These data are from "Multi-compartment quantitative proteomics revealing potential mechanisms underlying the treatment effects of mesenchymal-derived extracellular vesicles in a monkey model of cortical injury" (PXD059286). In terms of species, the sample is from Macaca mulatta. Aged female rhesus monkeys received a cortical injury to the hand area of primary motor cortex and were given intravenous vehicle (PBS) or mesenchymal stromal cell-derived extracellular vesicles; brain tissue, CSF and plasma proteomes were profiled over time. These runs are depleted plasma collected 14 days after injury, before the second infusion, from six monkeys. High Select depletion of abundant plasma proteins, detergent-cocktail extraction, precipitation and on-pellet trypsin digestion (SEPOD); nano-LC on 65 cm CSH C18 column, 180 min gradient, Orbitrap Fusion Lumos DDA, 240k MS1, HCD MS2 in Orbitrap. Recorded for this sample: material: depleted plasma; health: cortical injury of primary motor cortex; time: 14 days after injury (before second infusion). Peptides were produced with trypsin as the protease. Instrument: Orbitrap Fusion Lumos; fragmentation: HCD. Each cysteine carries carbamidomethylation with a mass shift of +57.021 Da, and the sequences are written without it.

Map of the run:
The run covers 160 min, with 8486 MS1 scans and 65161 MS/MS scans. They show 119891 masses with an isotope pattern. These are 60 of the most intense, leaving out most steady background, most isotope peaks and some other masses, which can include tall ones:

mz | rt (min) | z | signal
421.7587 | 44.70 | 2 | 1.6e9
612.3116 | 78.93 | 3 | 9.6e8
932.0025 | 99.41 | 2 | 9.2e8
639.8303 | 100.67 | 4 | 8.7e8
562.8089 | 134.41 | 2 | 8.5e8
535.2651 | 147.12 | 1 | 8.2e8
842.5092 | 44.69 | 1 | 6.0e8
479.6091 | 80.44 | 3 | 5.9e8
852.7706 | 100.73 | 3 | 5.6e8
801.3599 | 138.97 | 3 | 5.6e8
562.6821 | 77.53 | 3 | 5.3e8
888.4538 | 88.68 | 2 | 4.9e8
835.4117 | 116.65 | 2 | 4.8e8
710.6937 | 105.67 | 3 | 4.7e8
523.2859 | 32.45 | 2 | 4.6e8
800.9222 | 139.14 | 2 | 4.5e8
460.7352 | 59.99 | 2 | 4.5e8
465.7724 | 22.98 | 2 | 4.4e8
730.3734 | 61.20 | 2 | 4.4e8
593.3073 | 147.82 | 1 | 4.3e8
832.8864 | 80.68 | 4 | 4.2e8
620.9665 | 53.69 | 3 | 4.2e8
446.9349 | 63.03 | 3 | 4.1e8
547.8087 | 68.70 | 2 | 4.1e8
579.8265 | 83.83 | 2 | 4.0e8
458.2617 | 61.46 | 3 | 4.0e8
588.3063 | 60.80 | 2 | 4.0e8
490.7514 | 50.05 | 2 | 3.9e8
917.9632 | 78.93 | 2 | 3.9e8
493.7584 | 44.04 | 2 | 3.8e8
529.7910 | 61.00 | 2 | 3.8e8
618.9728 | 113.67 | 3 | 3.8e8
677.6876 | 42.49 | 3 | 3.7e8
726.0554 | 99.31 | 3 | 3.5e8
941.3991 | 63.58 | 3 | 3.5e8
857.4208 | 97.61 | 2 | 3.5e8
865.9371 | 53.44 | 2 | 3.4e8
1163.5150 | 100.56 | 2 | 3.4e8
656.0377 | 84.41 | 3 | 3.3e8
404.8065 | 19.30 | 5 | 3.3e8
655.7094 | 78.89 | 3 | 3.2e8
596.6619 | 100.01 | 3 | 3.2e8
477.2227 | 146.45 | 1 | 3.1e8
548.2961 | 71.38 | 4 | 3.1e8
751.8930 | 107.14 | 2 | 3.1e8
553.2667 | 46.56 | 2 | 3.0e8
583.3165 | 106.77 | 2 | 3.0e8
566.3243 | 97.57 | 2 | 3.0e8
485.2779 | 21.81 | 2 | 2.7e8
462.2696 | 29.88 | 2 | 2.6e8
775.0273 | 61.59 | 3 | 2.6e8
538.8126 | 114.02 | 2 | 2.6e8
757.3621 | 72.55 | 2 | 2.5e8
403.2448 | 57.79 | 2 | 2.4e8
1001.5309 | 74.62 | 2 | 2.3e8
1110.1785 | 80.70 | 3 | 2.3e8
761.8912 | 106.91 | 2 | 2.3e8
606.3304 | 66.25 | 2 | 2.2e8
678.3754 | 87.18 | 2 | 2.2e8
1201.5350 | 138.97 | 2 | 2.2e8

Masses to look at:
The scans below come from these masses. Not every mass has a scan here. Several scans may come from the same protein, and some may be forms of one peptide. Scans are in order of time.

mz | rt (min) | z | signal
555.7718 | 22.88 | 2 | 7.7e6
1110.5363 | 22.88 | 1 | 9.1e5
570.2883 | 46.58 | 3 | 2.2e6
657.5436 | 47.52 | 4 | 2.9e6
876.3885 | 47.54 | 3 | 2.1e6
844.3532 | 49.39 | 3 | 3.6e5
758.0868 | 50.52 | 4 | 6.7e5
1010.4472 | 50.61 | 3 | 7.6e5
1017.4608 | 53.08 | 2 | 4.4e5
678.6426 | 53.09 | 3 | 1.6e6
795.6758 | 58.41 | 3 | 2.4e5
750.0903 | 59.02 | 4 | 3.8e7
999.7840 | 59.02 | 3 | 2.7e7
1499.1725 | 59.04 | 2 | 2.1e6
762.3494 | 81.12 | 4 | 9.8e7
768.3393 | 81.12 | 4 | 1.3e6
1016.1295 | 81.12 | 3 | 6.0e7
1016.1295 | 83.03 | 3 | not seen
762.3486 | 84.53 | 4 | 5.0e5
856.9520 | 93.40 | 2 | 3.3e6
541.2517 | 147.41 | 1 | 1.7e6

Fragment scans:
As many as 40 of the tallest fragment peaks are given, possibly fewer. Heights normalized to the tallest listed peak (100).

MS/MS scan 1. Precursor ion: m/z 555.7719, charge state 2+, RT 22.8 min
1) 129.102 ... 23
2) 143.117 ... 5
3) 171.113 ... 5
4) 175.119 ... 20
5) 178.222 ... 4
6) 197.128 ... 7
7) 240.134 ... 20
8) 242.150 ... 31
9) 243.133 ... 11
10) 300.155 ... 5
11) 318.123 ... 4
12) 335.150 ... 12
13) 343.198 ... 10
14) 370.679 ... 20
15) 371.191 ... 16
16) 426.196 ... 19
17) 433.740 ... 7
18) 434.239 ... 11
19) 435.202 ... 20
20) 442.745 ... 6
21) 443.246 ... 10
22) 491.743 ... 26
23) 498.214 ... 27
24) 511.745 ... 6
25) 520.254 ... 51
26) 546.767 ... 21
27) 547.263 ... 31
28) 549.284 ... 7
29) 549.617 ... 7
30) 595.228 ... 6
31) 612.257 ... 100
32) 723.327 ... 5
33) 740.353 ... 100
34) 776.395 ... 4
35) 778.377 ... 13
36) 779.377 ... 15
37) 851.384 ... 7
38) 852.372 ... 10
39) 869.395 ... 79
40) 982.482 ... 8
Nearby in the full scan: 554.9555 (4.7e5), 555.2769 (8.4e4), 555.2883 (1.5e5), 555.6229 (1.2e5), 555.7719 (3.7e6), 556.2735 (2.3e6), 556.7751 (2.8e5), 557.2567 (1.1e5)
Peptide: AGLEKNYCR (near certain, 99%)
Protein: Plasminogen (PLG, P12545)
Fragment ions: 740.353 [y(5)] | 612.257 [y(4)] | 869.395 [y(6)] | 520.254 [y(8)++] | 547.263 [p-NH3++] | 242.150 [b(3)] | 498.214 [y(3)] | 491.743 [y(7)++] | 546.767 [p-H2O++] | 435.202 [y(6)++] | 370.679 [y(5)++] | 175.119 [y(1)] | 426.196 [y(6)-H2O++] | 371.191 [b(4)] | 335.150 [y(2)] | 243.133 [internal LE] | 343.198 [a(4)] | 852.372 [y(6)-NH3] | 982.482 [y(7)] | 851.384 [y(6)-H2O] | 595.228 [y(4)-NH3] | 511.745 [y(8)-NH3++] | 143.117 [internal GL-CO] | 723.327 [y(5)-NH3] | 300.155 [internal GLE] | 171.113 [internal GL] | 776.395 [b(7)] | 318.123 [y(2)-NH3]

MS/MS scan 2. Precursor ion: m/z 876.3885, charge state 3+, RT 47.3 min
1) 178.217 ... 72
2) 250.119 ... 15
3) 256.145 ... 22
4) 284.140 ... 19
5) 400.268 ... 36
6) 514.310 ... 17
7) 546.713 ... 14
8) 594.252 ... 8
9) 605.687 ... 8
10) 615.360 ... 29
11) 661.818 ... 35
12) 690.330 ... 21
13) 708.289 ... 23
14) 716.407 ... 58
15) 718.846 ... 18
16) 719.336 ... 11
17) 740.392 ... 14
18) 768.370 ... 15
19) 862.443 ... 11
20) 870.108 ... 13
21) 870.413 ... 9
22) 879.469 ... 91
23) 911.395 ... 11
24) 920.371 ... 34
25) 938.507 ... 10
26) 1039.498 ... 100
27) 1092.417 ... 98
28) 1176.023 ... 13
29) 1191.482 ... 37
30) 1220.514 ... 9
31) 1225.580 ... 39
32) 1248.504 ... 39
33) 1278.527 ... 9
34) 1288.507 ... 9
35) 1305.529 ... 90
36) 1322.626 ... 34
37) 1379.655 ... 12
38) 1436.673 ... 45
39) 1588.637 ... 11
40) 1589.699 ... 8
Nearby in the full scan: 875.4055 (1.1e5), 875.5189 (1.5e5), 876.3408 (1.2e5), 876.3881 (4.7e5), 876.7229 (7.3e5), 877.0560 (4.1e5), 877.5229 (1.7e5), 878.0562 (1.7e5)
Peptide: NYCRNPDGDVGGPWCYTTNPRK (near certain, 99%)
Protein: Plasminogen (PLG, P12545)
Fragment ions: 1039.498 [y(8)] | 1092.417 [b(9)] | 879.469 [y(7)] | 1305.529 [b(12)] | 716.407 [y(6)] | 1436.673 [y(12)] | 1225.580 [y(9)] | 1248.504 [b(11)] | 1191.482 [b(10)] | 400.268 [y(3)] | 661.818 [y(10)++] | 1322.626 [y(10)] | 920.371 [b(7)] | 615.360 [y(5)] | 708.289 [b(5)] | 256.145 [internal PW-CO] | 690.330 [y(11)++] | 284.140 [internal PW] | 718.846 [y(12)++] | 514.310 [y(4)] | 250.119 [a(2)] | 768.370 [y(13)++] | 546.713 [b(9)++] | 1379.655 [y(11)] | 862.443 [y(7)-NH3] | 1288.507 [b(12)-NH3] | 1220.514 [a(11)] | 594.252 [b(4)]

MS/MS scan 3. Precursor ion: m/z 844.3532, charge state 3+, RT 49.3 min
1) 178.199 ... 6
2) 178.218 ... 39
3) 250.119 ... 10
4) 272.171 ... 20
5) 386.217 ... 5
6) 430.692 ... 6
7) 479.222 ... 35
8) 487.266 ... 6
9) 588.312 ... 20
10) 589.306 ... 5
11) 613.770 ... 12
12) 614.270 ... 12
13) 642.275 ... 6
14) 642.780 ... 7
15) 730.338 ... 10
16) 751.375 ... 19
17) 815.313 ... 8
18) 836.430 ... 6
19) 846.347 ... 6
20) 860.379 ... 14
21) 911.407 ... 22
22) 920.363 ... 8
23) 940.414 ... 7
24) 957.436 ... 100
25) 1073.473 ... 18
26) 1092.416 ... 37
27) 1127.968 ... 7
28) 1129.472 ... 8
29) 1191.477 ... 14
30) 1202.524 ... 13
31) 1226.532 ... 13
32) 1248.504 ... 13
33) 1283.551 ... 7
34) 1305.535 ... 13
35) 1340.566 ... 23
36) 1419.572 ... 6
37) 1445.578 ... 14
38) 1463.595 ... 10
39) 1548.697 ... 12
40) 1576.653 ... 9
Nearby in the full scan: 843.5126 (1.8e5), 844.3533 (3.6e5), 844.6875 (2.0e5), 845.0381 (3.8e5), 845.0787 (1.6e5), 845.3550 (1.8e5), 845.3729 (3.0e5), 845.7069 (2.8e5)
Compared with scan 2, this peptide measures about 96.11 Da lighter. Recurring here: scan 2's b(7), b(9), b(10), b(11) and b(12). Shifted by that mass, divided by the ion's charge: that scan's y(9) to 1129.472 (y(8) here), y(10) to 1226.532 (y(9) here), y(10)++ to 613.770 (y(9)++ here), y(11) to 1283.551 (y(10) here), y(11)++ to 642.275 (y(10)++ here).
Peptide: NYCRNPDGDVGGPW(+31.99)CYTTNPR (very likely, 90%)
Protein: Plasminogen (PLG, P12545)
Fragment ions: 1092.416 [b(9)] | 1340.566 [y(11)] | 911.407 [y(7)] | 588.312 [y(5)] | 272.171 [y(2)] | 751.375 [y(6)] | 1191.477 [b(10)] | 1226.532 [y(9)] | 1305.535 [b(12)] | 1248.504 [b(11)] | 614.270 [y(9)++ isotope] | 613.770 [y(9)++] | 250.119 [a(2)] | 1129.472 [y(8)] | 920.363 [b(7)] | 642.780 [y(10)++ isotope] | 1283.551 [y(10)] | 487.266 [y(4)] | 642.275 [y(10)++] | 386.217 [y(3)]

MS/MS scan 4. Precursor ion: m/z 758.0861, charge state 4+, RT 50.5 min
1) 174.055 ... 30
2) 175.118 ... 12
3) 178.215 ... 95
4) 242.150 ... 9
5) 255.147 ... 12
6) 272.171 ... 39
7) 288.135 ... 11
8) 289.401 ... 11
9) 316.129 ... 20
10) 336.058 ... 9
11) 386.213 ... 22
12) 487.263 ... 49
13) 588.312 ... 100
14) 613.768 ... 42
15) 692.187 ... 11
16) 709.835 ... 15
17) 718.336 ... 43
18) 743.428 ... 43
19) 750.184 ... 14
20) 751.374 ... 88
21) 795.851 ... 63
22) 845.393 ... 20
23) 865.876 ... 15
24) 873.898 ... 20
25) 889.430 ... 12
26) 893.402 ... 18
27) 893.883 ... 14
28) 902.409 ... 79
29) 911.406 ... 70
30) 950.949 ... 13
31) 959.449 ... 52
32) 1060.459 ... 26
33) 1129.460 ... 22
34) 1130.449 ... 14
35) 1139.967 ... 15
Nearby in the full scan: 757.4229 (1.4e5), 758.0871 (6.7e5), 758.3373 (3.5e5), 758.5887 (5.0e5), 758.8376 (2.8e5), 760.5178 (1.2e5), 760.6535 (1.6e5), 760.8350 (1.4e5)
Compared with scan 3, this peptide measures about 498.28 Da heavier. Shared peaks include scan 3's y(2), y(3), y(4), y(5), y(6), y(7), y(8) and y(9)++.
Peptide: AGLEKNYCRNPDGDVGGPW(+31.99)CYTTNPR (very likely, 90%)
Protein: Plasminogen (PLG, P12545)
Fragment ions: 588.312 [y(5)] | 751.374 [y(6)] | 902.409 [b(17)++] | 911.406 [y(7)] | 795.851 [b(14)++] | 487.263 [y(4)] | 613.768 [y(9)++] | 272.171 [y(2)] | 386.213 [y(3)] | 1129.460 [y(8)] | 873.898 [b(16)++] | 845.393 [b(15)++] | 316.129 [internal PW(+31.99)] | 893.402 [y(7)-H2O] | 709.835 [b(12)++] | 893.883 [b(17)-NH3++] | 950.949 [b(18)++] | 255.147 [y(2)-NH3] | 175.118 [y(1)] | 288.135 [internal PW(+31.99)-CO] | 242.150 [b(3)]

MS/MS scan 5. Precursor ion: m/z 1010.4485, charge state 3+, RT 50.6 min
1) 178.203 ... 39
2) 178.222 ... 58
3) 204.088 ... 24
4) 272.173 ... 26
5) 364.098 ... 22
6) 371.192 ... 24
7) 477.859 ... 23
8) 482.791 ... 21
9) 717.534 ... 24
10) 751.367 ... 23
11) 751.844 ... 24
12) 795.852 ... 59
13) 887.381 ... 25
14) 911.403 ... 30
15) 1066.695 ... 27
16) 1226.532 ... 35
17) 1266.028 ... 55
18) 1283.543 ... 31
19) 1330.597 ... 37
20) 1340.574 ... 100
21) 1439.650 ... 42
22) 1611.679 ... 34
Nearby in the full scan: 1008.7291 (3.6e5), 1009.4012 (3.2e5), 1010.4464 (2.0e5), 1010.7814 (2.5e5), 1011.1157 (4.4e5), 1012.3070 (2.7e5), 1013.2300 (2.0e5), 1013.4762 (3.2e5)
Peptide: AGLEKNYCRNPDGDVGGPW(+31.99)CYTTNPR (toss-up, 40%) or none of these (toss-up, 60%)
Protein: Plasminogen (PLG, P12545), if the peptide is right
Fragment ions: 1340.574 [y(11)] | 795.852 [b(14)++] | 1266.028 [y(21)++] | 1439.650 [y(12)] | 1226.532 [y(9)] | 1611.679 [y(14)] | 1283.543 [y(10)] | 911.403 [y(7)] | 272.173 [y(2)] | 371.192 [b(4)] | 751.367 [y(6)]

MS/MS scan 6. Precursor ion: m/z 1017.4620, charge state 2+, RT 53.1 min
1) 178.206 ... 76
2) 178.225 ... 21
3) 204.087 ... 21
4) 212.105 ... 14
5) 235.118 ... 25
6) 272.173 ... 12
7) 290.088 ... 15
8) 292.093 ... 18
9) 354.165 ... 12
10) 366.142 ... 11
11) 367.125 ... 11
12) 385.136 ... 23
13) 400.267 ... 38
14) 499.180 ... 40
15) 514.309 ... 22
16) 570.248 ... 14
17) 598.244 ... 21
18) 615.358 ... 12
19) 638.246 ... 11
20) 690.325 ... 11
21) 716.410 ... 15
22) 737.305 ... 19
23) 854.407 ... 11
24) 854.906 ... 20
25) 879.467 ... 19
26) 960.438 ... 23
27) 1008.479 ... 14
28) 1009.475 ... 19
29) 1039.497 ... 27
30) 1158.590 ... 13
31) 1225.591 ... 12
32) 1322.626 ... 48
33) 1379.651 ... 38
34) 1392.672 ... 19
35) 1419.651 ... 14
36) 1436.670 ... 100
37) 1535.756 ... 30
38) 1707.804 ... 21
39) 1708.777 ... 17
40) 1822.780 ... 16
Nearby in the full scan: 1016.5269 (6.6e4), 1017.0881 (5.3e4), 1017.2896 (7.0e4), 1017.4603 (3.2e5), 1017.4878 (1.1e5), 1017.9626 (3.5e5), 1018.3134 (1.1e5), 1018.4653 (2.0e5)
Compared with scan 2, this peptide measures about 593.23 Da lighter. The peaks in common include scan 2's y(6), y(7), y(8), y(9), y(10), y(11), y(11)++ and y(12). Moved by the same mass: that scan's b(9) to 499.180 (b(5) here), b(10) to 598.244 (b(6) here).
Peptide: NPDGDVGGPWCYTTNPRK (near certain, 99%)
Protein: Plasminogen (PLG, P12545)
Fragment ions: 1436.670 [y(12)] | 1322.626 [y(10)] | 499.180 [b(5)] | 1379.651 [y(11)] | 400.267 [y(3)] | 1535.756 [y(13)] | 1039.497 [y(8)] | 385.136 [internal PDGD] | 960.438 [y(17)++] | 514.309 [y(4)] | 598.244 [b(6)] | 1707.804 [y(15)] | 854.906 [y(15)++ isotope] | 879.467 [y(7)] | 716.410 [y(6)] | 1419.651 [y(12)-NH3] | 212.105 [b(2)] | 570.248 [a(6)] | 1225.591 [y(9)] | 615.358 [y(5)] | 638.246 [b(7)-NH3] | 854.407 [y(15)++] | 366.142 [b(4)-H2O] | 690.325 [y(11)++] | 367.125 [b(4)-NH3]

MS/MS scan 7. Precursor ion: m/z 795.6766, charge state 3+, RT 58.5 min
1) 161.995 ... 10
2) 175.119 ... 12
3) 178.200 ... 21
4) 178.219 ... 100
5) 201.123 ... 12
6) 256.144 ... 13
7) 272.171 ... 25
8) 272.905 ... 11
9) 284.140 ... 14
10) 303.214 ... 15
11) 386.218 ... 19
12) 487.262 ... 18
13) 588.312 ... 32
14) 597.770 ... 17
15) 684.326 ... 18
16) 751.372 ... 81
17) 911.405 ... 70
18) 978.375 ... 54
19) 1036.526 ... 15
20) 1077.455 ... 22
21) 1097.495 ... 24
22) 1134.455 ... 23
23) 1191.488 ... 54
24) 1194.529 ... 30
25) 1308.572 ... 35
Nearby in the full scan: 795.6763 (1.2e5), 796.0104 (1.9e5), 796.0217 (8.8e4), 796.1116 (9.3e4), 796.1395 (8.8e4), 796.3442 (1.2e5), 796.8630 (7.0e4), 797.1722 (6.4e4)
Relative to scan 2, the neutral mass is about 242.14 Da lighter. Moved by the same mass, divided by the ion's charge: scan 2's y(4) to 272.171 (y(2) here), y(12) to 1194.529 (y(9) here), y(12)++ to 597.770 (y(9)++ here).
Peptide: YCRNPDGDVGGPWCYTTNPR (near certain, 99%)
Protein: Plasminogen (PLG, P12545)
Fragment ions: 751.372 [y(6)] | 911.405 [y(7)] | 1191.488 [b(11)] | 978.375 [b(8)] | 1308.572 [y(11)] | 588.312 [y(5)] | 1194.529 [y(9)] | 272.171 [y(2)] | 1097.495 [y(8)] | 1134.455 [b(10)] | 1077.455 [b(9)] | 386.218 [y(3)] | 487.262 [y(4)] | 597.770 [y(9)++] | 284.140 [internal PW] | 256.144 [internal PW-CO] | 175.119 [y(1)]

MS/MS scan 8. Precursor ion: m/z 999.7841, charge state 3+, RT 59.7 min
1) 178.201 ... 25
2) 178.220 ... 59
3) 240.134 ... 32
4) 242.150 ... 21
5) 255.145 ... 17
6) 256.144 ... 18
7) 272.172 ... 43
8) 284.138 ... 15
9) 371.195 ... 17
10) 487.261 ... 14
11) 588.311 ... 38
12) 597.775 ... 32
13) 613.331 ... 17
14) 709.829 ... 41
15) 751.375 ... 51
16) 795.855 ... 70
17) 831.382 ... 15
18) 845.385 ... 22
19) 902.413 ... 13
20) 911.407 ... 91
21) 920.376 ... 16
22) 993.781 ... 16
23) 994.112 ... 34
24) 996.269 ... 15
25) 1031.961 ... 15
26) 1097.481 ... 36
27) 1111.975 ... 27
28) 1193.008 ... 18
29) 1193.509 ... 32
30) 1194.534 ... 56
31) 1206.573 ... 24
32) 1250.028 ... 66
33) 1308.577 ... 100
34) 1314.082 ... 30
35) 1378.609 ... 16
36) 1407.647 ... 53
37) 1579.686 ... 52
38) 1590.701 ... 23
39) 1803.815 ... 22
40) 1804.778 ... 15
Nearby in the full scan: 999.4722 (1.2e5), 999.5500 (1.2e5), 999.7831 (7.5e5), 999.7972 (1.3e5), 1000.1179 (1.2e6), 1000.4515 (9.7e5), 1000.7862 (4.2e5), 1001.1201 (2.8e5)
Against scan 4, the neutral mass is about 31.98 Da lighter. Shared peaks include scan 4's b(14)++, b(15)++, b(17)++, y(2), y(4), y(5), y(6) and y(7). Moved by the same mass, divided by the ion's charge: that scan's y(8) to 1097.481, y(9)++ to 597.775.
Peptide: AGLEKNYCRNPDGDVGGPWCYTTNPR (near certain, 99%)
Protein: Plasminogen (PLG, P12545)
Fragment ions: 1308.577 [y(11)] | 911.407 [y(7)] | 795.855 [b(14)++] | 1250.028 [y(21)++] | 1194.534 [y(9)] | 1407.647 [y(12)] | 1579.686 [y(14)] | 751.375 [y(6)] | 272.172 [y(2)] | 709.829 [b(12)++] | 588.311 [y(5)] | 1097.481 [y(8)] | 994.112 [p-NH3+++] | 597.775 [y(9)++] | 1193.509 [y(20)++ isotope] | 1314.082 [y(22)++] | 1206.573 [b(10)] | 1590.701 [b(14)] | 845.385 [b(15)++] | 1803.815 [b(17)] | 242.150 [b(3)] | 1193.008 [y(20)++] | 256.144 [internal PW-CO] | 613.331 [b(6)] | 371.195 [b(4)] | 255.145 [y(2)-NH3] | 1378.609 [y(23)++] | 993.781 [p-H2O+++] | 284.138 [internal PW] | 487.261 [y(4)] | 902.413 [b(17)++]

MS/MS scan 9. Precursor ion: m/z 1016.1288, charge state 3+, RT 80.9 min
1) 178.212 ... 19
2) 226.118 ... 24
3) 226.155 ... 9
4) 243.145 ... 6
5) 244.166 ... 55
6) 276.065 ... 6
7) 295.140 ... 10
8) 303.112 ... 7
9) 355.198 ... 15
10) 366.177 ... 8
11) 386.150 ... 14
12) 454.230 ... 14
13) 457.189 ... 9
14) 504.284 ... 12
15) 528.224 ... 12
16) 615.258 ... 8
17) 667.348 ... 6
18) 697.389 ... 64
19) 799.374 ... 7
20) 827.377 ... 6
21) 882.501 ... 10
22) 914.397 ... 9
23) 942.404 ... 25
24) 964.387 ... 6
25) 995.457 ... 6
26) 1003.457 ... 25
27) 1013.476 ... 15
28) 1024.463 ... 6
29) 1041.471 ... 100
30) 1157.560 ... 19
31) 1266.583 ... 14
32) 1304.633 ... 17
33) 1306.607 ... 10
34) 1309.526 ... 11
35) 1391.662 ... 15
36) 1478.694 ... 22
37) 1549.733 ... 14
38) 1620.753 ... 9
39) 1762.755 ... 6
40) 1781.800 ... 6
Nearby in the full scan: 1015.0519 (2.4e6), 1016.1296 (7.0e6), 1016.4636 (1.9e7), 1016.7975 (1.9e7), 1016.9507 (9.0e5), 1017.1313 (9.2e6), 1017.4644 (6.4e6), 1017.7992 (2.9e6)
Peptide: KLFDYCDVPQCAASSFDCGKPQVEPK (near certain, 99%)
Protein: Plasminogen (PLG, P12545)
Fragment ions: 1041.471 [b(8)] | 697.389 [y(6)] | 244.166 [y(2)] | 1003.457 [y(18)++] | 942.404 [b(7)] | 226.118 [internal PQ] | 1478.694 [y(13)] | 1157.560 [y(10)] | 1304.633 [y(11)] | 1391.662 [y(12)] | 1013.476 [a(8)] | 355.198 [y(3)-H2O] | 386.150 [internal PQC] | 1266.583 [b(10)] | 454.230 [internal PQVE] | 1549.733 [y(14)] | 528.224 [internal PQCAA] | 504.284 [b(4)] | 882.501 [y(8)] | 457.189 [internal PQCA] | 226.155 [y(2)-H2O] | 615.258 [internal PQCAAS] | 303.112 [internal CAA] | 667.348 [b(5)] | 276.065 [internal CD] | 827.377 [b(6)]

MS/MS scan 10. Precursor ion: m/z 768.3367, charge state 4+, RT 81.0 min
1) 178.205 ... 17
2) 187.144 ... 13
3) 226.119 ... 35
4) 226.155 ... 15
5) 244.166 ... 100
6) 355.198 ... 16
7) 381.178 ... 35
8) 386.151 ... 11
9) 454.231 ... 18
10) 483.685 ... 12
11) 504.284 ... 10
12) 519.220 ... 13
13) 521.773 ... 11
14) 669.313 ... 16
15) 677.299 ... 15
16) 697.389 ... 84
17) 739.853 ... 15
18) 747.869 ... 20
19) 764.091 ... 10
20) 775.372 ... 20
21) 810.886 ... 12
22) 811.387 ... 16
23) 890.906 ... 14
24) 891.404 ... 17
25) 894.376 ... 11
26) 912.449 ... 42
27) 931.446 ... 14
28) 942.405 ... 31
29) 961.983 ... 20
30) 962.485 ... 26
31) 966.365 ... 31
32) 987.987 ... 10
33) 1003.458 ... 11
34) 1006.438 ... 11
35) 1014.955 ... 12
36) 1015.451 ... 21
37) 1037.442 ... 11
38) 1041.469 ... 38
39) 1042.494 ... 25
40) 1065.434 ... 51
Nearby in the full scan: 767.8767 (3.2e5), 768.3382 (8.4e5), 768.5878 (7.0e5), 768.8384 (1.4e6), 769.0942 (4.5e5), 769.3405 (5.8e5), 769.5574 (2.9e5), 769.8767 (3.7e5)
Peptide: KLFDYCDVPQCAASSFDCGKPQVEPK and an aluminium ion in place of three protons (+23.958 Da), position not fixed by the fragments (toss-up, 40%) or none of these (toss-up, 60%)
Protein: Plasminogen (PLG, P12545), if the peptide is right
Fragment ions: 244.166 [y(2)] | 697.389 [y(6)] | 1065.434 [b(8)] | 226.119 [internal PQ] | 966.365 [b(7)] | 775.372 [y(14)++] | 454.231 [internal PQVE] | 891.404 [y(16)++ isotope] | 355.198 [y(3)-H2O] | 811.387 [y(15)++ isotope] | 669.313 [y(18)+++] | 226.155 [y(2)-H2O] | 739.853 [y(13)++] | 890.906 [y(16)++] | 483.685 [b(7)++] | 810.886 [y(15)++] | 521.773 [y(9)++] | 386.151 [internal PQC] | 1003.458 [y(18)++] | 1037.442 [a(8)] | 504.284 [b(4)] | 764.091 [p-NH3++++]

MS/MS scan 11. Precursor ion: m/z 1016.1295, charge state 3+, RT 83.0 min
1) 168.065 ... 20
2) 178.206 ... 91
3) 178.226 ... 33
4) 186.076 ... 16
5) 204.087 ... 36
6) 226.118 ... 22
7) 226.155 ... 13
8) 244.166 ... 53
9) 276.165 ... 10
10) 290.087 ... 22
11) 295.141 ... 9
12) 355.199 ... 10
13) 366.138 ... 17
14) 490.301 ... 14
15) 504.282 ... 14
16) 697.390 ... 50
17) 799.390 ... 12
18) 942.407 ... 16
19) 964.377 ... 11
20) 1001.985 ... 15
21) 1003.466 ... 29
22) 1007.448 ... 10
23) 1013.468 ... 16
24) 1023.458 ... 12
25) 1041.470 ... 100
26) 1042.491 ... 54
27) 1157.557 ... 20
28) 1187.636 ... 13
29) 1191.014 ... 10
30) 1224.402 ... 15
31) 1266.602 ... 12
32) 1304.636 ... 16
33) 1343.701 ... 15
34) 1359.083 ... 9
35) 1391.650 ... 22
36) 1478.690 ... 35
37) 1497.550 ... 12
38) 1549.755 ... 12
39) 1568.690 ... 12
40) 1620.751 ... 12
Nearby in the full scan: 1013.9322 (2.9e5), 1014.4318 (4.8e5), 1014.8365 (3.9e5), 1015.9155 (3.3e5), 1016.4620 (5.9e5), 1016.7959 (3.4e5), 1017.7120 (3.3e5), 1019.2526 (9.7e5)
Same precursor as scan 9, but 2 min later. The peaks in common include that scan's y(2), y(6), y(10), y(11), y(12), y(13), y(14) and y(18)++.
Peptide: KLFDYCDVPQCAASSFDCGKPQVEPK (very likely, 90%)
Protein: Plasminogen (PLG, P12545)
Fragment ions: 1041.470 [b(8)] | 244.166 [y(2)] | 697.390 [y(6)] | 1478.690 [y(13)] | 1003.466 [y(18)++] | 1391.650 [y(12)] | 226.118 [internal PQ] | 1157.557 [y(10)] | 942.407 [b(7)] | 1304.636 [y(11)] | 504.282 [b(4)] | 226.155 [y(2)-H2O] | 1568.690 [b(13)] | 1266.602 [b(10)] | 1023.458 [b(8)-H2O] | 1549.755 [y(14)] | 1620.751 [y(15)] | 355.199 [y(3)-H2O]

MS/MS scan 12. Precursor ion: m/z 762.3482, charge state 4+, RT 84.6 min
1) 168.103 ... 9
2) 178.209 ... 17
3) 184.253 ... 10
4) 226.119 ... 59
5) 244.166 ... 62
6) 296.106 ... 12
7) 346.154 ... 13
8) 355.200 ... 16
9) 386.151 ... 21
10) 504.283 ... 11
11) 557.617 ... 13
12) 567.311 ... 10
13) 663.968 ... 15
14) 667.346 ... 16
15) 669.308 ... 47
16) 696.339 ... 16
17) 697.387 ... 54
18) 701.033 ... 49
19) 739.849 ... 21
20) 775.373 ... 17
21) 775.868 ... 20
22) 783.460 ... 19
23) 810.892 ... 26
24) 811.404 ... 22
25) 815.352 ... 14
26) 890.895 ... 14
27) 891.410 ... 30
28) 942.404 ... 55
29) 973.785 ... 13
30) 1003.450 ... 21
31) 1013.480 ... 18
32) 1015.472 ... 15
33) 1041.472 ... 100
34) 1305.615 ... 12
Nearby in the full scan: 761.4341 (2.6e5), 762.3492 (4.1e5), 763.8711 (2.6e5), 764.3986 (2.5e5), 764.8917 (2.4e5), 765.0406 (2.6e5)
The same neutral mass as scan 9, at another charge, but 4 min later. Recurring here: scan 9's b(4), b(5), b(7), b(8), y(2), y(6) and y(18)++.
Peptide: KLFDYCDVPQCAASSFDCGKPQVEPK (very likely, 90%)
Protein: Plasminogen (PLG, P12545)
Fragment ions: 1041.472 [b(8)] | 244.166 [y(2)] | 226.119 [internal PQ] | 942.404 [b(7)] | 697.387 [y(6)] | 669.308 [y(18)+++] | 810.892 [y(15)++] | 386.151 [internal PQC] | 739.849 [y(13)++] | 1003.450 [y(18)++] | 775.868 [y(14)++ isotope] | 1013.480 [a(8)] | 775.373 [y(14)++] | 355.200 [y(3)-H2O] | 696.339 [y(12)++] | 667.346 [b(5)] | 890.895 [y(16)++] | 346.154 [internal CGK] | 504.283 [b(4)]

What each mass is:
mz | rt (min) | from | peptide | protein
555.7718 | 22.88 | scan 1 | AGLEKNYCR | PLG
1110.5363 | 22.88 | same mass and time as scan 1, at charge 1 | AGLEKNYCR | PLG
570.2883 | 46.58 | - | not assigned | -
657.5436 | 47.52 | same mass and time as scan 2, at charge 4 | NYCRNPDGDVGGPWCYTTNPRK | PLG
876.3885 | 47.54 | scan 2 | NYCRNPDGDVGGPWCYTTNPRK | PLG
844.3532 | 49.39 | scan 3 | NYCRNPDGDVGGPW(+31.99)CYTTNPR | PLG
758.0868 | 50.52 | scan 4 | AGLEKNYCRNPDGDVGGPW(+31.99)CYTTNPR | PLG
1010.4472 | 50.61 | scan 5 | AGLEKNYCRNPDGDVGGPW(+31.99)CYTTNPR (only a guess) | PLG, if the peptide is right
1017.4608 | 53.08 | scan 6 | NPDGDVGGPWCYTTNPRK | PLG
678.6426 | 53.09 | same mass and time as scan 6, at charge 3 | NPDGDVGGPWCYTTNPRK | PLG
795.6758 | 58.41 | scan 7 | YCRNPDGDVGGPWCYTTNPR | PLG
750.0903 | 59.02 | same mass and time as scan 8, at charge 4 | AGLEKNYCRNPDGDVGGPWCYTTNPR | PLG
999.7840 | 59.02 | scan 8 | AGLEKNYCRNPDGDVGGPWCYTTNPR | PLG
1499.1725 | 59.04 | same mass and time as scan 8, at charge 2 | AGLEKNYCRNPDGDVGGPWCYTTNPR | PLG
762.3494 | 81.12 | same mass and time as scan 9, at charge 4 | KLFDYCDVPQCAASSFDCGKPQVEPK | PLG
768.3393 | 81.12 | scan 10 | KLFDYCDVPQCAASSFDCGKPQVEPK, carrying an aluminium ion in place of three protons (+23.958 Da) at an undetermined site (only a guess) | PLG, if the peptide is right
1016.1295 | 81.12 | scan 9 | KLFDYCDVPQCAASSFDCGKPQVEPK | PLG
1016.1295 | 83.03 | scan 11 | KLFDYCDVPQCAASSFDCGKPQVEPK | PLG
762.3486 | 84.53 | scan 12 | KLFDYCDVPQCAASSFDCGKPQVEPK | PLG
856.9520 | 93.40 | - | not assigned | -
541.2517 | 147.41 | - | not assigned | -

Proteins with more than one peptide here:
- Scans 1, 2, 3, 4, 6, 7, 8, 9, 11 and 12: 7 peptides of Plasminogen (PLG, P12545). These scans cover residues 524-575 of its 810 residues. Scans 5 and 10 may belong here too.